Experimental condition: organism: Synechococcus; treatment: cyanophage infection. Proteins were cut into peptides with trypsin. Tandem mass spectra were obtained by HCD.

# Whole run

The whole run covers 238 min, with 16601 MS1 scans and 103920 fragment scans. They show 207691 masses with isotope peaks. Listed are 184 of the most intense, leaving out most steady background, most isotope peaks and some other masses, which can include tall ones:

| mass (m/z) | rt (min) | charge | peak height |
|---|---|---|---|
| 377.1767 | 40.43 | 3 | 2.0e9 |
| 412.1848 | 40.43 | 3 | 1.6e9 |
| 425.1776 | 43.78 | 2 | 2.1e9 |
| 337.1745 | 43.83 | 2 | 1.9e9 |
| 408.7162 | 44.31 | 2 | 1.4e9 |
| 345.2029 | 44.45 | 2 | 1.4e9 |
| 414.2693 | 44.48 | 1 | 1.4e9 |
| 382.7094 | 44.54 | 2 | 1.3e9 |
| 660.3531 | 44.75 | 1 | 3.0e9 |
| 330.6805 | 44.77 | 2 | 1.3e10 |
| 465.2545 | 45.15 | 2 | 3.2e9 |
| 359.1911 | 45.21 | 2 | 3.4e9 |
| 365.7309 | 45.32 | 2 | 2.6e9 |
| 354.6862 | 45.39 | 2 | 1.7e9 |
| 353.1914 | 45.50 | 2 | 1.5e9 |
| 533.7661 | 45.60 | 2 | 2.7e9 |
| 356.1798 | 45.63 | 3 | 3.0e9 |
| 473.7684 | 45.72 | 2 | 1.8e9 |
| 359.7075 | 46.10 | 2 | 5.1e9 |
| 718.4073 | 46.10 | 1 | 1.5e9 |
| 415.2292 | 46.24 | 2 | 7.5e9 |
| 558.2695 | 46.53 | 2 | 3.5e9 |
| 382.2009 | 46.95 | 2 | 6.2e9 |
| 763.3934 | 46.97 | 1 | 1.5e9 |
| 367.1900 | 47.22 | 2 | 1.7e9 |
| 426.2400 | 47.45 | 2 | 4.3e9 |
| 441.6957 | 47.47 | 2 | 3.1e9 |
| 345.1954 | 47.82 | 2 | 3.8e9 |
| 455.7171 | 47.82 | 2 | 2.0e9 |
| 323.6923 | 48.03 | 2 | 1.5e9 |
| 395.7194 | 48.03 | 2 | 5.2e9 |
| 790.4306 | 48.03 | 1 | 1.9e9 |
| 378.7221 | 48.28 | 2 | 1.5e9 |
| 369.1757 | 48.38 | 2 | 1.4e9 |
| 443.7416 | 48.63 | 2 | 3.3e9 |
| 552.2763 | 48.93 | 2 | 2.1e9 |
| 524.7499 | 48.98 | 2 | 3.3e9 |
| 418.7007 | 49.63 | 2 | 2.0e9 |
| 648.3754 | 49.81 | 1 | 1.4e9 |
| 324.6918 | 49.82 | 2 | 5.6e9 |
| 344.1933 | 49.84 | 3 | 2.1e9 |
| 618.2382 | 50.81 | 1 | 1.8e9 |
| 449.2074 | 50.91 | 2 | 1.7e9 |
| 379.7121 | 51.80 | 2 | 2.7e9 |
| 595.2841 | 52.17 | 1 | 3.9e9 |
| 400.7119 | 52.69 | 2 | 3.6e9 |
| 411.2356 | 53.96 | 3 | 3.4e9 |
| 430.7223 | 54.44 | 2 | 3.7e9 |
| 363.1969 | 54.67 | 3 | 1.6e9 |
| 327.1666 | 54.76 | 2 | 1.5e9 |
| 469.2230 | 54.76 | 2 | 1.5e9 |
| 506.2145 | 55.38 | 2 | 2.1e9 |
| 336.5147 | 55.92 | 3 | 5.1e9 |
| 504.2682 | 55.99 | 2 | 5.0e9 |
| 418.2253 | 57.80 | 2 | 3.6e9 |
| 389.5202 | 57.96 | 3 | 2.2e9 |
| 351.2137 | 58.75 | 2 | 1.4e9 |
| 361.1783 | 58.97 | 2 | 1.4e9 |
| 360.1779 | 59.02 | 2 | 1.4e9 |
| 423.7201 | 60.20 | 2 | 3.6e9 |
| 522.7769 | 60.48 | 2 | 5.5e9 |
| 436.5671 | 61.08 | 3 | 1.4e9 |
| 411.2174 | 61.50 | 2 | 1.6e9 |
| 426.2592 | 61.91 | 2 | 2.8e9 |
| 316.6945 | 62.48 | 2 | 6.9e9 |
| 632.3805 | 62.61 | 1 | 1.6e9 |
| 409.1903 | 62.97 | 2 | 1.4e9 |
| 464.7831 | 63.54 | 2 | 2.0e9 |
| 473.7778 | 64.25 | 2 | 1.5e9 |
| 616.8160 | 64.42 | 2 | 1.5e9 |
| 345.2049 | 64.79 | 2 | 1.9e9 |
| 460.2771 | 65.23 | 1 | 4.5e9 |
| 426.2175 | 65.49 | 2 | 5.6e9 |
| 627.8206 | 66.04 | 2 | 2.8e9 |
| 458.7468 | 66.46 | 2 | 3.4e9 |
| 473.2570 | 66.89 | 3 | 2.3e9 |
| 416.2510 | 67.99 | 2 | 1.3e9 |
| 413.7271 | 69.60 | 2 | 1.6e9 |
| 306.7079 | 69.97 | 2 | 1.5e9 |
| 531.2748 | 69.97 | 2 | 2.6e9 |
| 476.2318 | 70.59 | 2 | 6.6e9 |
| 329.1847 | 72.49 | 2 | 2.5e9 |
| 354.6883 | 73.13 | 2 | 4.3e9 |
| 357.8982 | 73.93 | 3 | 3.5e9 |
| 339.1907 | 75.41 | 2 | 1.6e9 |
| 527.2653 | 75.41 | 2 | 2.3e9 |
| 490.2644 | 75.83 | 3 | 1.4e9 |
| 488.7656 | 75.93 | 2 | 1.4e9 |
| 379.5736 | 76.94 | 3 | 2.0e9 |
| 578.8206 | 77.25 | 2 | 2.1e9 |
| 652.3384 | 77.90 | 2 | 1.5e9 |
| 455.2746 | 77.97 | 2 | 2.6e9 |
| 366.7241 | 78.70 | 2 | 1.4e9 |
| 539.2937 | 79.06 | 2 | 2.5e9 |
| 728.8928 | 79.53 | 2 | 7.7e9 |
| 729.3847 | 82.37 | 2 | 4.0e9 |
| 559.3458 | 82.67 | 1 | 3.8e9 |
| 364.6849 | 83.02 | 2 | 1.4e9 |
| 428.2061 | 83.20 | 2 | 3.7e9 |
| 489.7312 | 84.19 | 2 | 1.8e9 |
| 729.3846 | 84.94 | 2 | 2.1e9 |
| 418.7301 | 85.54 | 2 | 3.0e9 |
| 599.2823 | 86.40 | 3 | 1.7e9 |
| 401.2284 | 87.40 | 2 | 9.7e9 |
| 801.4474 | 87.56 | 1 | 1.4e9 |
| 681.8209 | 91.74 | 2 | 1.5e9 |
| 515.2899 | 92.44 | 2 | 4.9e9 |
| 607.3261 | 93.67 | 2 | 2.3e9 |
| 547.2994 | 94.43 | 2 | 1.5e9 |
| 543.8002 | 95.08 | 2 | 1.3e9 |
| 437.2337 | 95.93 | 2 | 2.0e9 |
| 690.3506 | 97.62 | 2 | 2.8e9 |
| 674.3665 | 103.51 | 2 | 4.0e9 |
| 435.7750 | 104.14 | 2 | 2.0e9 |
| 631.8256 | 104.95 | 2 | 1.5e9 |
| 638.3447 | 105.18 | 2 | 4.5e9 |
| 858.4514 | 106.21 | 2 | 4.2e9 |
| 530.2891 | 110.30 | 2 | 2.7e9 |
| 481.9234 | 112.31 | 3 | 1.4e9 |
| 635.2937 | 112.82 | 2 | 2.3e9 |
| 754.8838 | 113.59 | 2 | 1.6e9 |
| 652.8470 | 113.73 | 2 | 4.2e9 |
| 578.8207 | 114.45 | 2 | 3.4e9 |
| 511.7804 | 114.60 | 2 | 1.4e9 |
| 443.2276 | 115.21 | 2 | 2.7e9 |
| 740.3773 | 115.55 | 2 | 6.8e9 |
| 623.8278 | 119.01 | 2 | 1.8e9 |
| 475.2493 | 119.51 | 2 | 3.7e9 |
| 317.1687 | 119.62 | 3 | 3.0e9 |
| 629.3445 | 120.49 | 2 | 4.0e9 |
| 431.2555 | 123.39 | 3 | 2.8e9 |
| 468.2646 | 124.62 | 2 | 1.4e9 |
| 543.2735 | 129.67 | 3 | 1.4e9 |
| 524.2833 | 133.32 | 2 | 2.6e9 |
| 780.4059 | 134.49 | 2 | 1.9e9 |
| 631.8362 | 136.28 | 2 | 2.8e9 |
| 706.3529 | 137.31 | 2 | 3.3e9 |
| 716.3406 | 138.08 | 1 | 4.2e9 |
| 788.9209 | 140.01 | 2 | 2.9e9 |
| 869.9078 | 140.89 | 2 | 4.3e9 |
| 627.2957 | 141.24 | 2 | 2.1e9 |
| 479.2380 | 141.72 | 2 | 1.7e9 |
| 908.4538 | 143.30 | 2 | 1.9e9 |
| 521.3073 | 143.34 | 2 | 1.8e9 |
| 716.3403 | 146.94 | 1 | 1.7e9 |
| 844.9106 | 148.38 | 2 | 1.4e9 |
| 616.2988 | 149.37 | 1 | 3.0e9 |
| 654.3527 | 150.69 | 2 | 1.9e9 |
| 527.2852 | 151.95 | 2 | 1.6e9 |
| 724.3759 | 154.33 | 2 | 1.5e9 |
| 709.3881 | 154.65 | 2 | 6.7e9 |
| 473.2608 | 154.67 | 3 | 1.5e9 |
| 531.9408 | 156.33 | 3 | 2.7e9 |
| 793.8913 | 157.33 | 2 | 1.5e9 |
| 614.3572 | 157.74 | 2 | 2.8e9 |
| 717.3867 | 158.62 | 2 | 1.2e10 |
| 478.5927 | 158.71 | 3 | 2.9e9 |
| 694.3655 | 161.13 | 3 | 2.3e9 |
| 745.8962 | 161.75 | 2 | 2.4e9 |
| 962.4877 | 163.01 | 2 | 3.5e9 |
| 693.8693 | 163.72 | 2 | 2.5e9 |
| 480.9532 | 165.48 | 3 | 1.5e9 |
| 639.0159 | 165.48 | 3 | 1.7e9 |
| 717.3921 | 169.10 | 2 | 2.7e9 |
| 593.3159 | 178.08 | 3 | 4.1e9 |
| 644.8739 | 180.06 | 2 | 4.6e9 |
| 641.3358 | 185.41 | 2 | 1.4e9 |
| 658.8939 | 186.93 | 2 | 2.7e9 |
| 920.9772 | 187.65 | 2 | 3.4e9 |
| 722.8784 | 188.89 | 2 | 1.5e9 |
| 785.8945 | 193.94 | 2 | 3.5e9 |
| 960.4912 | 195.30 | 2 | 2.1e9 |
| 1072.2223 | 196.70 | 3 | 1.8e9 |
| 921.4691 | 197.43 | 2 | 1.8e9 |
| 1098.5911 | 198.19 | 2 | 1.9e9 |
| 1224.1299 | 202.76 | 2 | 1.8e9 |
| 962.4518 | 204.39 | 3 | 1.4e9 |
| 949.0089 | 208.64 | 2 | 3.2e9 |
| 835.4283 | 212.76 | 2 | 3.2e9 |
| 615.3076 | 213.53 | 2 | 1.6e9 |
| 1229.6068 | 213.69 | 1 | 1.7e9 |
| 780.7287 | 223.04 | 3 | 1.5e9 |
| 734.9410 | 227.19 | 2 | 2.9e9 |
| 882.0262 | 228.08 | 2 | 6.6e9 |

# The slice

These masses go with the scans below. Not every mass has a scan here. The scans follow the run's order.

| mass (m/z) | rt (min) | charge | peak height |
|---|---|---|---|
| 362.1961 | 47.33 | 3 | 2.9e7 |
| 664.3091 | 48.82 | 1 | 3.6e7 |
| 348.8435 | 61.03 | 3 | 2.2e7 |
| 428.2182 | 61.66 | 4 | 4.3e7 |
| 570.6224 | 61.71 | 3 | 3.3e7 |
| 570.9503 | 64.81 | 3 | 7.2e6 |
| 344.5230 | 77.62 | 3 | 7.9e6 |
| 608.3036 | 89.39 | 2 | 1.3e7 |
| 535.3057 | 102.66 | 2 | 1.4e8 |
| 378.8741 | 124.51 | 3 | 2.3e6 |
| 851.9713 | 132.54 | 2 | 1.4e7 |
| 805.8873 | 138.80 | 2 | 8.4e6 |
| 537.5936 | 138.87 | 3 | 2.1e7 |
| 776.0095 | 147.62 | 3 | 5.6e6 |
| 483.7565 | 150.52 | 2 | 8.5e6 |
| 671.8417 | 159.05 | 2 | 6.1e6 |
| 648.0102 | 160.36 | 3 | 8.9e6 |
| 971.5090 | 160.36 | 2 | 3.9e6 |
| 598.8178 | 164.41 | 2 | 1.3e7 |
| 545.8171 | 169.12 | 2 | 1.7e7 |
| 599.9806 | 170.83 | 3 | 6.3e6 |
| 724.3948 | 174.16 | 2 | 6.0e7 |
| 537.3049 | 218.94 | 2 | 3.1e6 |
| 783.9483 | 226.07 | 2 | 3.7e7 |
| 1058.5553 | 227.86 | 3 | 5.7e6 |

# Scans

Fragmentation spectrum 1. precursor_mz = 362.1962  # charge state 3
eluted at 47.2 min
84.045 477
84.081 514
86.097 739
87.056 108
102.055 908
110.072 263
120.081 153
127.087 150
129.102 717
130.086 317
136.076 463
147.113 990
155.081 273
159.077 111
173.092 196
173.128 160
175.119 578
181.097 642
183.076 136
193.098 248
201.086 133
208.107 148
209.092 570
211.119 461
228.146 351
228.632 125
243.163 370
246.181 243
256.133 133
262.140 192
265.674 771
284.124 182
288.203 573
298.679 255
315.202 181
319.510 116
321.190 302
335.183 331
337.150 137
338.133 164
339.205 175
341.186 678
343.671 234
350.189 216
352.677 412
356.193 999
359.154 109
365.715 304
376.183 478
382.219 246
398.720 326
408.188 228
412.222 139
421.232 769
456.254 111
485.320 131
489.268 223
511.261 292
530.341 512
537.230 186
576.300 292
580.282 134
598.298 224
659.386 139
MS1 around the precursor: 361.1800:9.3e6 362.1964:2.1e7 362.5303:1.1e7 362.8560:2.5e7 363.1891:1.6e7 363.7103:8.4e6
Potential peptides:
#1 QPEAEGK[Carbamidomethyl]IR - 75%
Peak assignments: immonium E-H2O = 84.05, immonium L/I = 86.10, immonium E = 102.06, y1 = 175.12, b2-H2O = 208.11, b2-NH3 = 209.09, y4++ = 265.67, y2 = 288.20, y8+++ = 319.51, y5-H2O++ = 321.19, b3-H2O = 337.15, b3-NH3 = 338.13, prec-H2O+++ = 356.19, y6++ = 365.72, b4-H2O = 408.19, y7-H2O++ = 421.23, y4 = 530.34, b5-H2O = 537.23, y5 = 659.39

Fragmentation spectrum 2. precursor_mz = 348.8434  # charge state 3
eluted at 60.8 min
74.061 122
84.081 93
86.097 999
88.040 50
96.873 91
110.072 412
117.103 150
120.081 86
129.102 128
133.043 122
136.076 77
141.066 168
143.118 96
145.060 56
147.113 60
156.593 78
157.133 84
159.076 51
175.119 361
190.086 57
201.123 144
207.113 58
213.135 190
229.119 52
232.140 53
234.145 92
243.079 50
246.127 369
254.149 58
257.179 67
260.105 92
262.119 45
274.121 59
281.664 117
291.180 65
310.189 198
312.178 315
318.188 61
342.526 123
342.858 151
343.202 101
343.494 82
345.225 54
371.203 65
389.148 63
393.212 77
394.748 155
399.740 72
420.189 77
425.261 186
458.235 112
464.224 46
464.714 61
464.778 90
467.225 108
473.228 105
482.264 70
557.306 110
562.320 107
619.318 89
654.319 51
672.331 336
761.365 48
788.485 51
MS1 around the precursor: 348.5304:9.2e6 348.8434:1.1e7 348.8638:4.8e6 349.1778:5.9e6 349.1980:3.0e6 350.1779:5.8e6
Potential peptides:
#1 VC[Carbamidomethyl]LDVSHSK - 99%
Peak assignments: y1++ = 74.06, immonium K-NH3 = 84.08, immonium L/I = 86.10, immonium D = 88.04, immonium H = 110.07, y1-H2O = 129.10, immonium C(cam) = 133.04, y1 = 147.11, y2 = 234.15, b2 = 260.11, y3 = 371.20, int C[Carbamidomethyl]LD = 389.15, y7++ = 393.21, y4 = 458.24, y8-H2O++ = 464.22, y8-NH3++ = 464.71, y8++ = 473.23, y5 = 557.31, y6-H2O = 654.32, y6 = 672.33

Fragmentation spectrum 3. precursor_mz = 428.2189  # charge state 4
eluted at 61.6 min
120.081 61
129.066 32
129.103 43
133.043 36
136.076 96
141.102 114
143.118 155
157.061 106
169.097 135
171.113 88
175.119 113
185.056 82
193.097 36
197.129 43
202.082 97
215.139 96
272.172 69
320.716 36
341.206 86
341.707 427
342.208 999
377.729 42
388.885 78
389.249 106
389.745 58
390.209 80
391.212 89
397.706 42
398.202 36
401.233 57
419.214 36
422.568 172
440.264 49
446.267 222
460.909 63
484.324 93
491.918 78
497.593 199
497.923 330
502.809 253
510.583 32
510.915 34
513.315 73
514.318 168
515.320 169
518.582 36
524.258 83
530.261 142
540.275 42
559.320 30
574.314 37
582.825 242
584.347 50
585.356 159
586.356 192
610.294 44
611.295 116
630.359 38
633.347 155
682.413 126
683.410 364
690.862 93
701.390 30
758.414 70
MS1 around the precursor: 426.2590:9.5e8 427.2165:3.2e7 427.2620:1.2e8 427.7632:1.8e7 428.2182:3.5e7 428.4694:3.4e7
Potential peptides:
#1 SNQDTC[Carbamidomethyl]LNHRPIVR - 99%
Peak assignments: immonium C(cam) = 133.04, y1 = 175.12, b2-NH3 = 185.06, b2 = 202.08, y5++ = 320.72, y9+++ = 388.89, y6++ = 389.25, y10+++ = 422.57, y7++ = 446.27, y11+++ = 460.91, y4 = 484.32, y8++ = 502.81, y9-NH3++ = 574.31, y9++ = 582.83, y10++ = 633.35, y11++ = 690.86

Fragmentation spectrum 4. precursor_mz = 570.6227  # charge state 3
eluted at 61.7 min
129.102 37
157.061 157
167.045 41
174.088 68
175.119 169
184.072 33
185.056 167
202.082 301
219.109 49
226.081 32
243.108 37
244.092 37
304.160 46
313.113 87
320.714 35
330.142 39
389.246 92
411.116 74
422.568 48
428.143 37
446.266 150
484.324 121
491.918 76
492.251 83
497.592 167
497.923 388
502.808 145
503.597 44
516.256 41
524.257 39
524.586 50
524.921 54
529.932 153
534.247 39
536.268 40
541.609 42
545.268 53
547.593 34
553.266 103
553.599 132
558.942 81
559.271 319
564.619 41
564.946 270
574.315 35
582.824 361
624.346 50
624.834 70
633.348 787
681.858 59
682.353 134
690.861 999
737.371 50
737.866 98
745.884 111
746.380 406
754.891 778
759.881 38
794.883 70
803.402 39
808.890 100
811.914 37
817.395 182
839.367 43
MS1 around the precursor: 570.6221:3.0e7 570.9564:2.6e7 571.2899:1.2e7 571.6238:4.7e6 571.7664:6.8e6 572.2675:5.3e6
The same neutral mass as scan 3, at another charge and at about the same time. The peaks in common include that scan's y4, y5++, y6++, y7++, y8++, y9++, y10++ and y11++.
Potential peptides:
#1 SNQDTC[Carbamidomethyl]LNHRPIVR - 99%
Peak assignments: a2 = 174.09, y1 = 175.12, b2-H2O = 184.07, b2-NH3 = 185.06, b2 = 202.08, int NQ = 243.11, int QD = 244.09, b3-NH3 = 313.11, y5++ = 320.71, b3 = 330.14, y6++ = 389.25, b4-NH3 = 428.14, y7++ = 446.27, y4 = 484.32, y8++ = 502.81, y12+++ = 503.60, y13+++ = 541.61, prec-H2O+++ = 564.62, prec-NH3+++ = 564.95, y9-NH3++ = 574.32, y9++ = 582.82, y10-H2O++ = 624.35, y10-NH3++ = 624.83, y10++ = 633.35, y11-H2O++ = 681.86, y11-NH3++ = 682.35, y11++ = 690.86, y12-H2O++ = 745.88, y12-NH3++ = 746.38, y12++ = 754.89, y13-NH3++ = 803.40, y13++ = 811.91

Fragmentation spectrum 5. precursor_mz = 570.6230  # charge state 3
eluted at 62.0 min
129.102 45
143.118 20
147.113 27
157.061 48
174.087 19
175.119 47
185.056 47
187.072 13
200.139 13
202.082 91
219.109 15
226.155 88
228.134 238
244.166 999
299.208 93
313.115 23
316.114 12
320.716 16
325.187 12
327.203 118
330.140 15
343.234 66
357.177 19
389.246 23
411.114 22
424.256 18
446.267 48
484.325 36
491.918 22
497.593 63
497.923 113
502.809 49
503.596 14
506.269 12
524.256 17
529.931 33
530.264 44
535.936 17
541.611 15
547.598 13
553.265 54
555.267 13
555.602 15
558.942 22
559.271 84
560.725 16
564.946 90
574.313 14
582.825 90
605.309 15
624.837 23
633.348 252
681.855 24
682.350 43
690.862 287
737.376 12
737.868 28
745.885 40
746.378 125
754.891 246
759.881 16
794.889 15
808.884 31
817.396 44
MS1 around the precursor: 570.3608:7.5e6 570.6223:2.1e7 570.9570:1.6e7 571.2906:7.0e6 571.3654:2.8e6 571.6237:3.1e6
The same neutral mass as scan 3, at another charge and at about the same time. Recurring here: scan 3's y4, y5++, y6++, y7++, y8++, y9++, y10++ and y11++.
Potential peptides:
#1 SNQDTC[Carbamidomethyl]LNHRPIVR - 99%
Peak assignments: a2 = 174.09, y1 = 175.12, b2-NH3 = 185.06, b2 = 202.08, b3-NH3 = 313.12, y5++ = 320.72, b3 = 330.14, y6++ = 389.25, y7++ = 446.27, y4 = 484.33, y8++ = 502.81, y12+++ = 503.60, y13+++ = 541.61, prec-NH3+++ = 564.95, y9-NH3++ = 574.31, y9++ = 582.83, y10-NH3++ = 624.84, y10++ = 633.35, y11-H2O++ = 681.86, y11-NH3++ = 682.35, y11++ = 690.86, y12-H2O++ = 745.89, y12-NH3++ = 746.38, y12++ = 754.89

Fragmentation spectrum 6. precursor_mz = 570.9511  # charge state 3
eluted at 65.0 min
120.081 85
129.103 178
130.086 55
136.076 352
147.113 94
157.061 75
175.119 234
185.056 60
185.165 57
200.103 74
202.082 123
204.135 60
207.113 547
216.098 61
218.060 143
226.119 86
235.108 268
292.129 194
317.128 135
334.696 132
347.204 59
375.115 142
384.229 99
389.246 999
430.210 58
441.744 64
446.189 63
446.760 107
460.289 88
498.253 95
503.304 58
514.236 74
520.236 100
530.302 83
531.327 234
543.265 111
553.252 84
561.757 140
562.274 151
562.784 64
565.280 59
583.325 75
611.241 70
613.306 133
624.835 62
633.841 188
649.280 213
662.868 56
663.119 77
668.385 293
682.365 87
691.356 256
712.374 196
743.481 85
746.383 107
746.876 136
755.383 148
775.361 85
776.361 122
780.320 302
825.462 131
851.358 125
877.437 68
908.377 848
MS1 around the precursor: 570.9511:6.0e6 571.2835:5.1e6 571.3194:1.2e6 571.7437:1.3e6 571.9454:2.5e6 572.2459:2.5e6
Relative to scan 5, this peptide measures about 0.98 Da heavier. Shared peaks include scan 5's b2, y1 and y6++. Shifted by that mass, divided by the ion's charge: that scan's y7++ to 446.76, y8++ to 503.30, y10++ to 633.84, y11++ to 691.36, y12++ to 755.38.
Potential peptides:
#1 SNQDTC[Carbamidomethyl]LN[Deamidated]HRPIVR - 99%
Peak assignments: y1 = 175.12, b2-NH3 = 185.06, b2 = 202.08, y6++ = 389.25, y7++ = 446.76, y8++ = 503.30, prec-NH3+++ = 565.28, y10-H2O++ = 624.84, y10++ = 633.84, y11++ = 691.36, y12-H2O++ = 746.38, y12-NH3++ = 746.88, y12++ = 755.38

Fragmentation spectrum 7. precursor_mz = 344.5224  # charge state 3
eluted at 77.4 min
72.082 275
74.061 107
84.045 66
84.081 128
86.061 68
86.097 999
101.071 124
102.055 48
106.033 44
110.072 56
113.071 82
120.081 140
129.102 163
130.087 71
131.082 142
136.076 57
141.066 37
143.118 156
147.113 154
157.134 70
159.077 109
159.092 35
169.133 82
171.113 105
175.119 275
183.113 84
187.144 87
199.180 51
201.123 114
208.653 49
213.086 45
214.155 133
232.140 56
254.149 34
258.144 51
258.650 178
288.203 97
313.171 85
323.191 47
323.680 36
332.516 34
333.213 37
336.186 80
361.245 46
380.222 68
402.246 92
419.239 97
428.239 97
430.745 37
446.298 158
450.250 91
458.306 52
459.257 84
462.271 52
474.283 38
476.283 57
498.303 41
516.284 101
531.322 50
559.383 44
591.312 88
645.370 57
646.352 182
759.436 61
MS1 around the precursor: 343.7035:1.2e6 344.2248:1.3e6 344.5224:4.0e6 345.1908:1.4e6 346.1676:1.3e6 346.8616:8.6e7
Potential peptides:
#1 GTEVFHTLK - 75%
Peak assignments: immonium V = 72.08, y1++ = 74.06, immonium E-H2O = 84.05, immonium K-NH3 = 84.08, immonium L/I = 86.10, immonium E = 102.06, immonium H = 110.07, immonium F = 120.08, y1-H2O = 129.10, y1-NH3 = 130.09, a2 = 131.08, b2-H2O = 141.07, y1 = 147.11, b2 = 159.08, y5++ = 323.19, y3 = 361.25, y7-H2O++ = 428.24, y4 = 498.30, y5 = 645.37

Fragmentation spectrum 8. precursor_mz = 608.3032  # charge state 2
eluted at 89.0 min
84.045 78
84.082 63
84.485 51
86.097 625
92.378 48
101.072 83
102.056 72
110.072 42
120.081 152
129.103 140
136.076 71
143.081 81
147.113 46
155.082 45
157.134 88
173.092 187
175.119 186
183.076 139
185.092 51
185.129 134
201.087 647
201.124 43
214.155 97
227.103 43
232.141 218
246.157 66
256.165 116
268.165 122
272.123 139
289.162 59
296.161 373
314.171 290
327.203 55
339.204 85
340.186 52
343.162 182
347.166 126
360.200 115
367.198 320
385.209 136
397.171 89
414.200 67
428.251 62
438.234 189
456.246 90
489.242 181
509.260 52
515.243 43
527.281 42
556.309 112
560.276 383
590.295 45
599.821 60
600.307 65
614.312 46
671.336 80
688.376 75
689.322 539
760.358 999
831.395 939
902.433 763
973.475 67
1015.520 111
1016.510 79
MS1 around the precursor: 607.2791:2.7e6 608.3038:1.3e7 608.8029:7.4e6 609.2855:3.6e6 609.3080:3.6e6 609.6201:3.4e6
Potential peptides:
#1 EALAAAEAEANR - 99%
Peak assignments: immonium E-H2O = 84.05, immonium L/I = 86.10, a1 = 102.06, int AA = 143.08, int AL-CO = 157.13, a2 = 173.09, y1 = 175.12, b2-H2O = 183.08, int AL = 185.13, b2 = 201.09, int ALA = 256.17, int AAE = 272.12, y2 = 289.16, b3-H2O = 296.16, b3 = 314.17, int ALAA = 327.20, int AAAE = 343.16, y3 = 360.20, b4-H2O = 367.20, b4 = 385.21, a5 = 428.25, b5-H2O = 438.23, b5 = 456.25, y4 = 489.24, b6 = 527.28, y5 = 560.28, y6 = 689.32, y7 = 760.36, y8 = 831.40, y9 = 902.43, y10 = 1015.52

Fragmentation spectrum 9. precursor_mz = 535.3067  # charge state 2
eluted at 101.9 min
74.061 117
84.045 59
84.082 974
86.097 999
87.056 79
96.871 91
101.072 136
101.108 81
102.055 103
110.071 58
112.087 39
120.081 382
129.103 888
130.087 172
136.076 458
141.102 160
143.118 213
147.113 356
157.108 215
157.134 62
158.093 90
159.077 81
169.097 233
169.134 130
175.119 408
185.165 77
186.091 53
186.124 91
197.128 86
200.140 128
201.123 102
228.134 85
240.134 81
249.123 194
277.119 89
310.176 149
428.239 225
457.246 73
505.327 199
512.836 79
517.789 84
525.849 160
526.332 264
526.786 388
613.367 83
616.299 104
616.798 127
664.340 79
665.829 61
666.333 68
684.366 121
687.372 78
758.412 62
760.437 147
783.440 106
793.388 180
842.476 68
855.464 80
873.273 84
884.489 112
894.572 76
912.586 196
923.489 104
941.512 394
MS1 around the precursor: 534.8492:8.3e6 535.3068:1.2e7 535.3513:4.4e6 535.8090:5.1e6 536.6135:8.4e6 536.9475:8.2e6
Potential peptides:
#1 KGTVLNFYK - 99%
Peak assignments: immonium T = 74.06, immonium K-NH3 = 84.08, immonium L/I = 86.10, immonium N = 87.06, a1 = 101.11, immonium F = 120.08, y1-H2O = 129.10, y1-NH3 = 130.09, immonium Y = 136.08, y1 = 147.11, b2-NH3 = 169.10, b2 = 186.12, y2 = 310.18, y3 = 457.25, prec-NH3++ = 526.79, b6 = 613.37, y5 = 684.37, b7 = 760.44, y6 = 783.44, y7 = 884.49, b8 = 923.49, y8 = 941.51

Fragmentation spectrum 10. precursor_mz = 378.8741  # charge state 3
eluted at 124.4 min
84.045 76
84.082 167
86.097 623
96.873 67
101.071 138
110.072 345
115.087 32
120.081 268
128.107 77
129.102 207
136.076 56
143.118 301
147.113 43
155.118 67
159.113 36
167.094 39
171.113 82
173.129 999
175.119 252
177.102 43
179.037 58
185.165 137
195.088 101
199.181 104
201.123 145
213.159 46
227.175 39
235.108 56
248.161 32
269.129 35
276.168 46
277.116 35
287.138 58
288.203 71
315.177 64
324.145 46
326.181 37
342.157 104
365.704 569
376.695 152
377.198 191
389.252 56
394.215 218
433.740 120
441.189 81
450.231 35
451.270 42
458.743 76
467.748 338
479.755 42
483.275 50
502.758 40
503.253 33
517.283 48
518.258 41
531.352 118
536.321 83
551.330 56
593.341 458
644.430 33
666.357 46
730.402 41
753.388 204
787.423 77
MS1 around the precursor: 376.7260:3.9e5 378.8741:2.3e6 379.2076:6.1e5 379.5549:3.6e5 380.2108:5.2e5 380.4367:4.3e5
Potential peptides:
#1 TVFGHGFLTR - 99%
Peak assignments: immonium L/I = 86.10, immonium H = 110.07, immonium F = 120.08, int GH-CO = 167.09, a2 = 173.13, y1 = 175.12, int GH = 195.09, b2 = 201.12, y2 = 276.17, int FGH = 342.16, y6++ = 365.70, y3 = 389.25, y7++ = 394.22, y8-H2O++ = 458.74, y8++ = 467.75, y9++ = 517.28, y4 = 536.32, y5 = 593.34, y6 = 730.40, y7 = 787.42

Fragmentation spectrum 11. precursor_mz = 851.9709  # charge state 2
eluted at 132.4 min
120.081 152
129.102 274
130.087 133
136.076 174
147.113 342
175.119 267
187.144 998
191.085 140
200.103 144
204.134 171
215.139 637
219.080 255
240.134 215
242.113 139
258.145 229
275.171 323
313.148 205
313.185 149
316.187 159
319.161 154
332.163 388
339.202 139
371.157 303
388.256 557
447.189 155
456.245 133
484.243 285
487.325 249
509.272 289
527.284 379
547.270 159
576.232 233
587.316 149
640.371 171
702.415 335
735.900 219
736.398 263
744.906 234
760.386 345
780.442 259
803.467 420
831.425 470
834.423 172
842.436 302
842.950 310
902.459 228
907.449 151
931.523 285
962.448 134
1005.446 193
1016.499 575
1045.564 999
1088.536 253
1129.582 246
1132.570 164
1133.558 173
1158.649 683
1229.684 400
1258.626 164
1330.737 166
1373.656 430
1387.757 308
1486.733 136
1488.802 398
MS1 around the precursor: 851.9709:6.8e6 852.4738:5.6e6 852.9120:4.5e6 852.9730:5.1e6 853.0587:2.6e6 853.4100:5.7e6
Potential peptides:
#1 TITGTALNQTSQVLQK - 99%
Peak assignments: y1-H2O = 129.10, y1-NH3 = 130.09, y1 = 147.11, a2 = 187.14, b2 = 215.14, y2-NH3 = 258.15, y2 = 275.17, b3 = 316.19, y3 = 388.26, b5-H2O = 456.25, y4 = 487.33, b6-H2O = 527.28, b7-H2O = 640.37, y6 = 702.42, y14-H2O++ = 735.90, y14-NH3++ = 736.40, y14++ = 744.91, y7 = 803.47, y8 = 931.52, y9 = 1045.56, y10 = 1158.65, y11 = 1229.68, y12 = 1330.74, y13 = 1387.76, y14 = 1488.80
Likely co-fragmented peptide: M[Oxidation]AIDEINAAGGVEVDGK, 2+, precursor 852.91. Ions: y2 = 204.13, b2 = 219.08, y3 = 319.16, b3 = 332.16, b4 = 447.19, y5 = 547.27, b5 = 576.23, y8 = 760.39, y9 = 831.43, y10 = 902.46, y11 = 1016.50, y12 = 1129.58, y13 = 1258.63, y14 = 1373.66, y15 = 1486.73

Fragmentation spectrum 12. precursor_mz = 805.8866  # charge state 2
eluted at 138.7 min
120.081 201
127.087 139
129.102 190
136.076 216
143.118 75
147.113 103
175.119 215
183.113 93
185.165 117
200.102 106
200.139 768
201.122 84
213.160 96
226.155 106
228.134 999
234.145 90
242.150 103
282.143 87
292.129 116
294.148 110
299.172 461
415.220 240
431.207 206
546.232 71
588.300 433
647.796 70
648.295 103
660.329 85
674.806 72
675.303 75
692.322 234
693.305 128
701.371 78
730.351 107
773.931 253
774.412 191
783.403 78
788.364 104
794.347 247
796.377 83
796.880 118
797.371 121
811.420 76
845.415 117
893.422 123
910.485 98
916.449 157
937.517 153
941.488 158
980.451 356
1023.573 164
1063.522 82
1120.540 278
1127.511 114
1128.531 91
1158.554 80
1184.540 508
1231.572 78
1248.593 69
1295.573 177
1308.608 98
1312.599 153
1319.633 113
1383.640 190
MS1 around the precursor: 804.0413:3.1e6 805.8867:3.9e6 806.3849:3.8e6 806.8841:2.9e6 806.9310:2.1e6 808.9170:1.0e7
Potential peptides:
#1 NLAQGFSVTFDHM[Oxidation]K - 99%
Peak assignments: immonium F = 120.08, y1-H2O = 129.10, y1 = 147.11, int VT-H2O = 183.11, int AQ = 200.10, a2 = 200.14, int VT = 201.12, b2 = 228.13, b3-NH3 = 282.14, int GFS = 292.13, y2 = 294.15, b3 = 299.17, y3 = 431.21, y4 = 546.23, y11-H2O++ = 647.80, y11-NH3++ = 648.30, y12++ = 692.32, y5 = 693.31, y6-CH4SO = 730.35, y6 = 794.35, prec-H2O++ = 796.88, prec-NH3++ = 797.37, y7 = 893.42, y8-CH4SO = 916.45, y8 = 980.45, y9-CH4SO = 1063.52, y10-CH4SO = 1120.54, y9 = 1127.51, y10 = 1184.54, y11-CH4SO = 1248.59, y11-NH3 = 1295.57, y11 = 1312.60, y12-CH4SO = 1319.63, y12 = 1383.64

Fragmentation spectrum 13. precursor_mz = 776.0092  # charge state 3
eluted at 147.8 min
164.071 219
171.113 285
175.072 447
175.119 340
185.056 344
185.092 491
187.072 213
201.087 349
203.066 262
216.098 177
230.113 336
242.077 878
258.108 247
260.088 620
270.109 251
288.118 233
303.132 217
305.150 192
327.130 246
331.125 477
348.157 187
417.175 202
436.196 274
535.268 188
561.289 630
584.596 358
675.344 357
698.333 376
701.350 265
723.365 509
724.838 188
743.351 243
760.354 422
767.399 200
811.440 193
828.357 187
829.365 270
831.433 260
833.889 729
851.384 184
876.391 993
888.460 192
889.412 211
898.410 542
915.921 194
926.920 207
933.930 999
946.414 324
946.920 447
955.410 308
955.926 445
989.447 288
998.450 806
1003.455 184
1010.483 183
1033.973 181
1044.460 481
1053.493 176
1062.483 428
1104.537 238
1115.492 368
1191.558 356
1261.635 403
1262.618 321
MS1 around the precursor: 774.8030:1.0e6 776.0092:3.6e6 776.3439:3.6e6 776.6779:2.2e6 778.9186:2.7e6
Potential peptides:
#1 DSGAEAEFAEQSSESKEHAGLF - 99%
Peak assignments: a2 = 175.07, b2-H2O = 185.06, b2 = 203.07, int SGA = 216.10, b3-H2O = 242.08, int GAE = 258.11, b3 = 260.09, a4 = 303.13, b4 = 331.13, int AEF = 348.16, y13++ = 724.84, y14++ = 760.35, y15++ = 833.89, y8 = 888.46, y16-H2O++ = 889.41, y16++ = 898.41, y17++ = 933.93, y18-H2O++ = 989.45, y18++ = 998.45, y19++ = 1033.97, y20++ = 1062.48, y10 = 1104.54, y11 = 1191.56

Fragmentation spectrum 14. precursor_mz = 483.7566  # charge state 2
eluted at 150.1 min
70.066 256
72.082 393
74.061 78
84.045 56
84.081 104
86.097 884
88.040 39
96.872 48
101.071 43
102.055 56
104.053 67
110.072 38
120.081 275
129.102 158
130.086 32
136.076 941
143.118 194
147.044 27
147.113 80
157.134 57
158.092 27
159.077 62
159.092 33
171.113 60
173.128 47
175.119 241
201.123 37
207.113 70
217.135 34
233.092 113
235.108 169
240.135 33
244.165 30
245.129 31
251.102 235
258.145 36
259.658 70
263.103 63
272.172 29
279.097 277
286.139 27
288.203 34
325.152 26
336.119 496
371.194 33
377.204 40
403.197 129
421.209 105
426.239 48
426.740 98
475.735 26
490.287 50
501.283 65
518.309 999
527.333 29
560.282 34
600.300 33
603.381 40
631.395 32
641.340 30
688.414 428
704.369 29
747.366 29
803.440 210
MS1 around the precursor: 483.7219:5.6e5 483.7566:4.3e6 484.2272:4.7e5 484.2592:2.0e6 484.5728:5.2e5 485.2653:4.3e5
Potential peptides:
#1 YDGLPFVR - 98%
Peak assignments: immonium P = 70.07, immonium V = 72.08, immonium L/I = 86.10, immonium D = 88.04, immonium F = 120.08, immonium Y = 136.08, int GL-CO = 143.12, y1-NH3 = 158.09, int GL = 171.11, y1 = 175.12, int PF-CO = 217.14, int PF = 245.13, a2 = 251.10, y4++ = 259.66, b2 = 279.10, int DGL = 286.14, b3 = 336.12, y4-NH3 = 501.28, y4 = 518.31, y5 = 631.40, y6 = 688.41, y7 = 803.44

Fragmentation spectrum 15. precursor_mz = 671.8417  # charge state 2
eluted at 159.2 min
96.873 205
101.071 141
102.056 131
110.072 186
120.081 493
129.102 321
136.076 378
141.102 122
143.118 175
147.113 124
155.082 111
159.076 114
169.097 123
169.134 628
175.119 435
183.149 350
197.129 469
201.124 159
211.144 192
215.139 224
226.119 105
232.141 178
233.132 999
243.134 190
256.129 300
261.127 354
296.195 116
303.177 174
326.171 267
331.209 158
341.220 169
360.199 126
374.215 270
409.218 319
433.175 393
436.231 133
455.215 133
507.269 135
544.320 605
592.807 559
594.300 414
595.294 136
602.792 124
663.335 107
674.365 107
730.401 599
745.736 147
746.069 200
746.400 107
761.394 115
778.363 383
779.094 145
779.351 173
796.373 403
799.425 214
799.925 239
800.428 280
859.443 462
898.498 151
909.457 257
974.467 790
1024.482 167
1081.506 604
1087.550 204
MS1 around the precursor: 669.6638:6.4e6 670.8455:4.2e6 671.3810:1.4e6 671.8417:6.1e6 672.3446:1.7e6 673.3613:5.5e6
Potential peptides:
#1 TGPLDEWGIAGAR - 99%
Peak assignments: immonium E = 102.06, b2 = 159.08, y1 = 175.12, b3 = 256.13, y3 = 303.18, int PLD = 326.17, y4 = 374.22, int PLDE = 455.22, y6 = 544.32, y11++ = 592.81, y7 = 730.40, y8 = 859.44, y9 = 974.47, y10 = 1087.55

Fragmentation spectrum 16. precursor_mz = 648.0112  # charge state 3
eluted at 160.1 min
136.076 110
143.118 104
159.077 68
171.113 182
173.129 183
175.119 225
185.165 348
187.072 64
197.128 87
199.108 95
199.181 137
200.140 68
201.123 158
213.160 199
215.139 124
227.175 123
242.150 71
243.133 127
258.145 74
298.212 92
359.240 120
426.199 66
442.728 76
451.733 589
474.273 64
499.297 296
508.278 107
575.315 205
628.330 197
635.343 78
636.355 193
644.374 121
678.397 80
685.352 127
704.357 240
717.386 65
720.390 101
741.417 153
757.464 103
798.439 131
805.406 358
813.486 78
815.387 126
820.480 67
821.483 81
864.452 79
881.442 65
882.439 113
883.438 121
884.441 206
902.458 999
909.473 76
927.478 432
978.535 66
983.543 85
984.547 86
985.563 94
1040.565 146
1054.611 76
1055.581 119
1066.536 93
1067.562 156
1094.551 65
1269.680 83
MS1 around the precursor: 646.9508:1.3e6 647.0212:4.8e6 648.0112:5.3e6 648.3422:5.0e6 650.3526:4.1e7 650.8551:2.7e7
Potential peptides:
#1 DALKAEGLELPTETDALR - 99%
Peak assignments: int GL-CO = 143.12, a2 = 159.08, int GL = 171.11, y1 = 175.12, b2 = 187.07, int PT = 199.11, int KA = 200.14, int LE-CO = 215.14, int LE = 243.13, y3 = 359.24, y8-H2O++ = 442.73, y8++ = 451.73, y9++ = 508.28, y5 = 575.32, b6 = 628.33, b7 = 685.35, y6 = 704.36, b8 = 798.44, y7 = 805.41, y8 = 902.46, b9-H2O = 909.47, b9 = 927.48, b10 = 1040.57
Likely co-fragmented peptide: VLESAGIDVAYAIHPVAGR, 3+, precursor 646.69. Ions: b2 = 213.16, y5 = 499.30, y6 = 636.36, y8 = 820.48, y9 = 983.54

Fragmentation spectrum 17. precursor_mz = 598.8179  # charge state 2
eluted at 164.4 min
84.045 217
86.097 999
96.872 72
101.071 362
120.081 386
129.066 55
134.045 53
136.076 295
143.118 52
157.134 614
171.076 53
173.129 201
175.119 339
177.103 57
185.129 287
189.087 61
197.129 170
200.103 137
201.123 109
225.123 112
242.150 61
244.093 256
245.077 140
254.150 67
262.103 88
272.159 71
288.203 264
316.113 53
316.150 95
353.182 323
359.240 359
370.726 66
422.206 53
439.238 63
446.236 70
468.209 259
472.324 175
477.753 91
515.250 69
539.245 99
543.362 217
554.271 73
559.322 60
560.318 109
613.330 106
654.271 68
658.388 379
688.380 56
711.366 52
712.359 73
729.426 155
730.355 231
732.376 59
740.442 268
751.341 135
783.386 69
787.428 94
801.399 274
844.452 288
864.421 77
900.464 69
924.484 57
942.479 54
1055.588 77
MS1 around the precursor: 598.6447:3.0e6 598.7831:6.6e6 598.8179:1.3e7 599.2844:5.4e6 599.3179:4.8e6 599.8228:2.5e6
Potential peptides:
#1 [Gln->pyro-Glu]-QLQDADAIALR - 99%
Peak assignments: a1 = 84.05, immonium L/I = 86.10, immonium Q = 101.07, int AI-CO = 157.13, y1 = 175.12, int AI = 185.13, a2 = 197.13, b2 = 225.12, int LQ = 242.15, int QD = 244.09, y2 = 288.20, b3 = 353.18, y3 = 359.24, b4 = 468.21, y4 = 472.32, y9-H2O++ = 477.75, b5 = 539.25, y5 = 543.36, b6 = 654.27, y6 = 658.39, y7 = 729.43, y8 = 844.45

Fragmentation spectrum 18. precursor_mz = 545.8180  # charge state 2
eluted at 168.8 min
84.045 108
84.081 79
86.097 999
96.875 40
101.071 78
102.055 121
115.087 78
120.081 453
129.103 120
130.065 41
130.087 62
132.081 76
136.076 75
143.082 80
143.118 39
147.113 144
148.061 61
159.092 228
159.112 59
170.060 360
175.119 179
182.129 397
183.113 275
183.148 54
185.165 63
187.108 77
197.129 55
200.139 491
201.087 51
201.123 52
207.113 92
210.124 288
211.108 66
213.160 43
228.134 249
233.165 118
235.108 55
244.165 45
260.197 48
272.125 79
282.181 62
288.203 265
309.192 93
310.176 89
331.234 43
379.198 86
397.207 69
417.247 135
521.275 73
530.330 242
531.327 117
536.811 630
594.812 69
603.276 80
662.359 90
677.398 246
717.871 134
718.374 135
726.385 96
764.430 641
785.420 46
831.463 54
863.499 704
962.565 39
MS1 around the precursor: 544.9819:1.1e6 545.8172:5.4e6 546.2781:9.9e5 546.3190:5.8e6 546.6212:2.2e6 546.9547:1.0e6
Potential peptides:
#1 QVVSFLELR - 99%
Peak assignments: immonium E-H2O = 84.05, immonium L/I = 86.10, a1 = 101.07, immonium E = 102.06, immonium F = 120.08, int VS-CO = 159.11, y1 = 175.12, int VS = 187.11, a2 = 200.14, int SF-CO = 207.11, b2-H2O = 210.12, b2-NH3 = 211.11, b2 = 228.13, int SF = 235.11, y2 = 288.20, b3-H2O = 309.19, b3-NH3 = 310.18, b4-NH3 = 397.21, y3 = 417.25, y4 = 530.33, prec-H2O++ = 536.81, y5 = 677.40, y6 = 764.43, b7-H2O = 785.42, y7 = 863.50, y8 = 962.57

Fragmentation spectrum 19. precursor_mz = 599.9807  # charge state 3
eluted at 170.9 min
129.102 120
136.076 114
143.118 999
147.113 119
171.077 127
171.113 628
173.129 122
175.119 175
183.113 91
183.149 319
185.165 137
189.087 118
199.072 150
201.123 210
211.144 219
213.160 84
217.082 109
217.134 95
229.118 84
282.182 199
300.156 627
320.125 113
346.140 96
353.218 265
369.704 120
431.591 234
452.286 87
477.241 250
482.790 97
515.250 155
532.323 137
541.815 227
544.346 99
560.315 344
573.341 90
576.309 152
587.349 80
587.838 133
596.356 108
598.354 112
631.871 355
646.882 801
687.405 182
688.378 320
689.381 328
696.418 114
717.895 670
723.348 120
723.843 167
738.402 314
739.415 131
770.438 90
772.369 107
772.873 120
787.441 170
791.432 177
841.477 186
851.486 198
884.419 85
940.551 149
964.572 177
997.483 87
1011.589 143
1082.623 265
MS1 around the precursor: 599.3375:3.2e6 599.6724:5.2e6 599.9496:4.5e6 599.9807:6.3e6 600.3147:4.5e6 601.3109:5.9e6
Potential peptides:
#1 ESFGDAQVLLHGLQQR - 99%
Peak assignments: y1 = 175.12, a2 = 189.09, b2-H2O = 199.07, b2 = 217.08, int FGD = 320.13, b3-H2O = 346.14, y6++ = 369.70, y8++ = 482.79, y9++ = 532.32, y10-NH3++ = 587.84, y10++ = 596.36, y11++ = 631.87, y12++ = 689.38, y13++ = 717.90, y6 = 738.40, y14++ = 791.43, y7 = 851.49, y8 = 964.57

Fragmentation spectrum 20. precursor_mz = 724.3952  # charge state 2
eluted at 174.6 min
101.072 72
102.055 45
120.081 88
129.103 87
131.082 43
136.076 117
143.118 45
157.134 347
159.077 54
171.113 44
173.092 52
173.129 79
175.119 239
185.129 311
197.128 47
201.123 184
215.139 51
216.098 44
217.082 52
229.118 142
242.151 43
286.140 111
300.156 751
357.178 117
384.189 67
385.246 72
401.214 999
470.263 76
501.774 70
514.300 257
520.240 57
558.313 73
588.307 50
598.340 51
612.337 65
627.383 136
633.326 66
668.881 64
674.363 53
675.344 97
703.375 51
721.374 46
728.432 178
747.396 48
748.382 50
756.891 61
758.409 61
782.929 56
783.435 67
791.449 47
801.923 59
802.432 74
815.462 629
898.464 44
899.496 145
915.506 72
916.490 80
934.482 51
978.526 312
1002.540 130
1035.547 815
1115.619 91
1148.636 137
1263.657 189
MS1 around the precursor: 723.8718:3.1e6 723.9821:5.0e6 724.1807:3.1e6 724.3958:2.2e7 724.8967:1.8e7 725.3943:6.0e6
Potential peptides:
#1 ALDLGYSTLIPER - 99%
Peak assignments: immonium E = 102.06, immonium Y = 136.08, int LG-CO = 143.12, a2 = 157.13, int LG = 171.11, y1 = 175.12, b2 = 185.13, int TL-H2O = 197.13, int LD-CO = 201.12, int TL = 215.14, int LD = 229.12, int DLG = 286.14, b3 = 300.16, y3-NH3 = 384.19, y3 = 401.21, b5 = 470.26, y4 = 514.30, y5 = 627.38, b6 = 633.33, y6 = 728.43, y7 = 815.46, b9 = 934.48, y8 = 978.53, y9 = 1035.55, y10 = 1148.64, y11 = 1263.66

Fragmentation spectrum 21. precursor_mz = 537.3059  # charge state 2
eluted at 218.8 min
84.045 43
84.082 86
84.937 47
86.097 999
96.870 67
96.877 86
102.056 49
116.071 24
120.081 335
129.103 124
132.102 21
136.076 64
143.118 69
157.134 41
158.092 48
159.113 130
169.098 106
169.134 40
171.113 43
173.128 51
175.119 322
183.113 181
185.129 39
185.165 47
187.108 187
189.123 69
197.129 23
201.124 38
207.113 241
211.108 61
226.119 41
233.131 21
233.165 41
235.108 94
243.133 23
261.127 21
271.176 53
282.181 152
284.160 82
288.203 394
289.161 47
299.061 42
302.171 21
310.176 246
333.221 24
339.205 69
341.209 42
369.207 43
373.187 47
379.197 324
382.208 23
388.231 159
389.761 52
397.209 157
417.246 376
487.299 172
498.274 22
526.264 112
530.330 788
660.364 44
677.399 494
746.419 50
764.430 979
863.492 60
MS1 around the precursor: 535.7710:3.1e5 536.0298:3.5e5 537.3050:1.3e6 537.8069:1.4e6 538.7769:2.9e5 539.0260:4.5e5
Against scan 18, the neutral mass is about 17.02 Da lighter. The peaks in common include that scan's y1, y2, y3, y4, y5, y6 and y7. Moved by the same mass: that scan's b2 to 211.11.
Potential peptides:
#1 [Gln->pyro-Glu]-QVVSFLELR - 99%
Peak assignments: a1 = 84.05, immonium L/I = 86.10, immonium E = 102.06, immonium F = 120.08, y1-NH3 = 158.09, int VS-CO = 159.11, int VS-H2O = 169.10, y1 = 175.12, a2 = 183.11, int VS = 187.11, int SF-CO = 207.11, b2 = 211.11, int SF = 235.11, int LE = 243.13, y2-NH3 = 271.18, a3 = 282.18, y2 = 288.20, b3 = 310.18, y5++ = 339.21, b4-H2O = 379.20, b4 = 397.21, y3 = 417.25, b5-H2O = 526.26, y4 = 530.33, y5 = 677.40, y6-H2O = 746.42, y6 = 764.43, y7 = 863.49

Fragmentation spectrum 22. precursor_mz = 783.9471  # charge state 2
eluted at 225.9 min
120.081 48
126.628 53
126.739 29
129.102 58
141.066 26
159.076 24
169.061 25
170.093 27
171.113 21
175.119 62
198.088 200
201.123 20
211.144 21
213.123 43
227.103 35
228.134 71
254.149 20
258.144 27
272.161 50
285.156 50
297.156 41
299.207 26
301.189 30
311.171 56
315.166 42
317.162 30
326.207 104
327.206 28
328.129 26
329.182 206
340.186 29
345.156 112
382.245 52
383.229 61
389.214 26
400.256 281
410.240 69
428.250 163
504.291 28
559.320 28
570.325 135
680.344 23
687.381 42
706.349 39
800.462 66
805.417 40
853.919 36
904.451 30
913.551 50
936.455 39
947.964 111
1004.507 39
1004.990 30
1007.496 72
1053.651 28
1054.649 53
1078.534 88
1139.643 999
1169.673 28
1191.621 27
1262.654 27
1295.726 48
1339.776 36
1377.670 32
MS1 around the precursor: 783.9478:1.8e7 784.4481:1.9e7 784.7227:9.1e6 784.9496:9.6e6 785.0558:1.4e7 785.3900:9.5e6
Potential peptides:
#1 TGLGVPEILQAVVDR - 99%
Peak assignments: b2-H2O = 141.07, b2 = 159.08, int GL = 171.11, y1 = 175.12, int PE = 227.10, int GLG = 228.13, b3-H2O = 254.15, b3 = 272.16, a4 = 301.19, b4-H2O = 311.17, int GLGV = 327.21, b4 = 329.18, int PEI = 340.19, y3 = 389.21, a5 = 400.26, b5-H2O = 410.24, b5 = 428.25, y5 = 559.32, y10++ = 570.33, y6 = 687.38, y7 = 800.46, y8 = 913.55, y10 = 1139.64, y12 = 1295.73

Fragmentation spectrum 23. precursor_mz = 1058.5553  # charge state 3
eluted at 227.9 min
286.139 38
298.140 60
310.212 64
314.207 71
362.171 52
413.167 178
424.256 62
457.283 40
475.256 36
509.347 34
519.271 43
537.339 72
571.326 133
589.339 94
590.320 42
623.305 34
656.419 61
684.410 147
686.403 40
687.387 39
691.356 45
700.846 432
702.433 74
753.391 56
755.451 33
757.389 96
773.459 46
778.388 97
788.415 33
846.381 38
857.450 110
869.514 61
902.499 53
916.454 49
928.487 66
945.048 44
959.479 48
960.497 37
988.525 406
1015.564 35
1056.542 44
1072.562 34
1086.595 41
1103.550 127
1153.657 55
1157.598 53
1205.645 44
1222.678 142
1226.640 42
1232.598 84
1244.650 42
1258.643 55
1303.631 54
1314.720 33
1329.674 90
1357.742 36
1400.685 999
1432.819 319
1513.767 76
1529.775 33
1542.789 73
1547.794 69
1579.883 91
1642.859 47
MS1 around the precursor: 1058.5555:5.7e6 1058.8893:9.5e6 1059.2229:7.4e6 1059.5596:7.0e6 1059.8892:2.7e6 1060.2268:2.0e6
Potential peptides:
#1 SLLFGAIAEGTTTIDGLLPAEDPISTAAC[Carbamidomethyl]LR - 90%
Peak assignments: int IDG = 286.14, int PAE = 298.14, b3 = 314.21, int PAED = 413.17, y4 = 519.27, b6-H2O = 571.33, b6 = 589.34, int PAEDPI = 623.31, b7-H2O = 684.41, y6 = 691.36, y13++ = 700.85, b8-H2O = 755.45, y14++ = 757.39, b8 = 773.46, y7 = 778.39, b9 = 902.50, y9 = 988.53, y10 = 1103.55, y11 = 1232.60, b13-H2O = 1244.65, y12 = 1303.63, b14-H2O = 1357.74, y13 = 1400.69, y14 = 1513.77, b16-H2O = 1529.78, b16 = 1547.79, b17-H2O = 1642.86

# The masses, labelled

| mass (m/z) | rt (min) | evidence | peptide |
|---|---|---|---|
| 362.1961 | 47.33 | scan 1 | QPEAEGK[Carbamidomethyl]IR (uncertain) |
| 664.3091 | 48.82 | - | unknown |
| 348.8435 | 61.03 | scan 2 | VC[Carbamidomethyl]LDVSHSK |
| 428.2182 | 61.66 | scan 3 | SNQDTC[Carbamidomethyl]LNHRPIVR |
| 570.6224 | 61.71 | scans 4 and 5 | SNQDTC[Carbamidomethyl]LNHRPIVR |
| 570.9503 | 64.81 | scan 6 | SNQDTC[Carbamidomethyl]LN[Deamidated]HRPIVR |
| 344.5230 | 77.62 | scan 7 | GTEVFHTLK (uncertain) |
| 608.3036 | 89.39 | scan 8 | EALAAAEAEANR |
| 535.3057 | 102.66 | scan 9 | KGTVLNFYK |
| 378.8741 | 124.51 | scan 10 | TVFGHGFLTR |
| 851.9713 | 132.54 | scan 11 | TITGTALNQTSQVLQK |
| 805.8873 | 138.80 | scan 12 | NLAQGFSVTFDHM[Oxidation]K |
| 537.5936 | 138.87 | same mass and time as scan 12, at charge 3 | NLAQGFSVTFDHM[Oxidation]K |
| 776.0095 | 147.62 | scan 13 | DSGAEAEFAEQSSESKEHAGLF |
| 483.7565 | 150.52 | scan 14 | YDGLPFVR |
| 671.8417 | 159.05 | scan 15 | TGPLDEWGIAGAR |
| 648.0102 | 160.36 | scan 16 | DALKAEGLELPTETDALR |
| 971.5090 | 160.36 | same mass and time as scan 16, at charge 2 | DALKAEGLELPTETDALR |
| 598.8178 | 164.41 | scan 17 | [Gln->pyro-Glu]-QLQDADAIALR |
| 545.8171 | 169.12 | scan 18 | QVVSFLELR |
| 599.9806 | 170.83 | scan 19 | ESFGDAQVLLHGLQQR |
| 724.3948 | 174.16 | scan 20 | ALDLGYSTLIPER |
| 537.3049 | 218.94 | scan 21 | [Gln->pyro-Glu]-QVVSFLELR |
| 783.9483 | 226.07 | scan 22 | TGLGVPEILQAVVDR |
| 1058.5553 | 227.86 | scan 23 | SLLFGAIAEGTTTIDGLLPAEDPISTAAC[Carbamidomethyl]LR |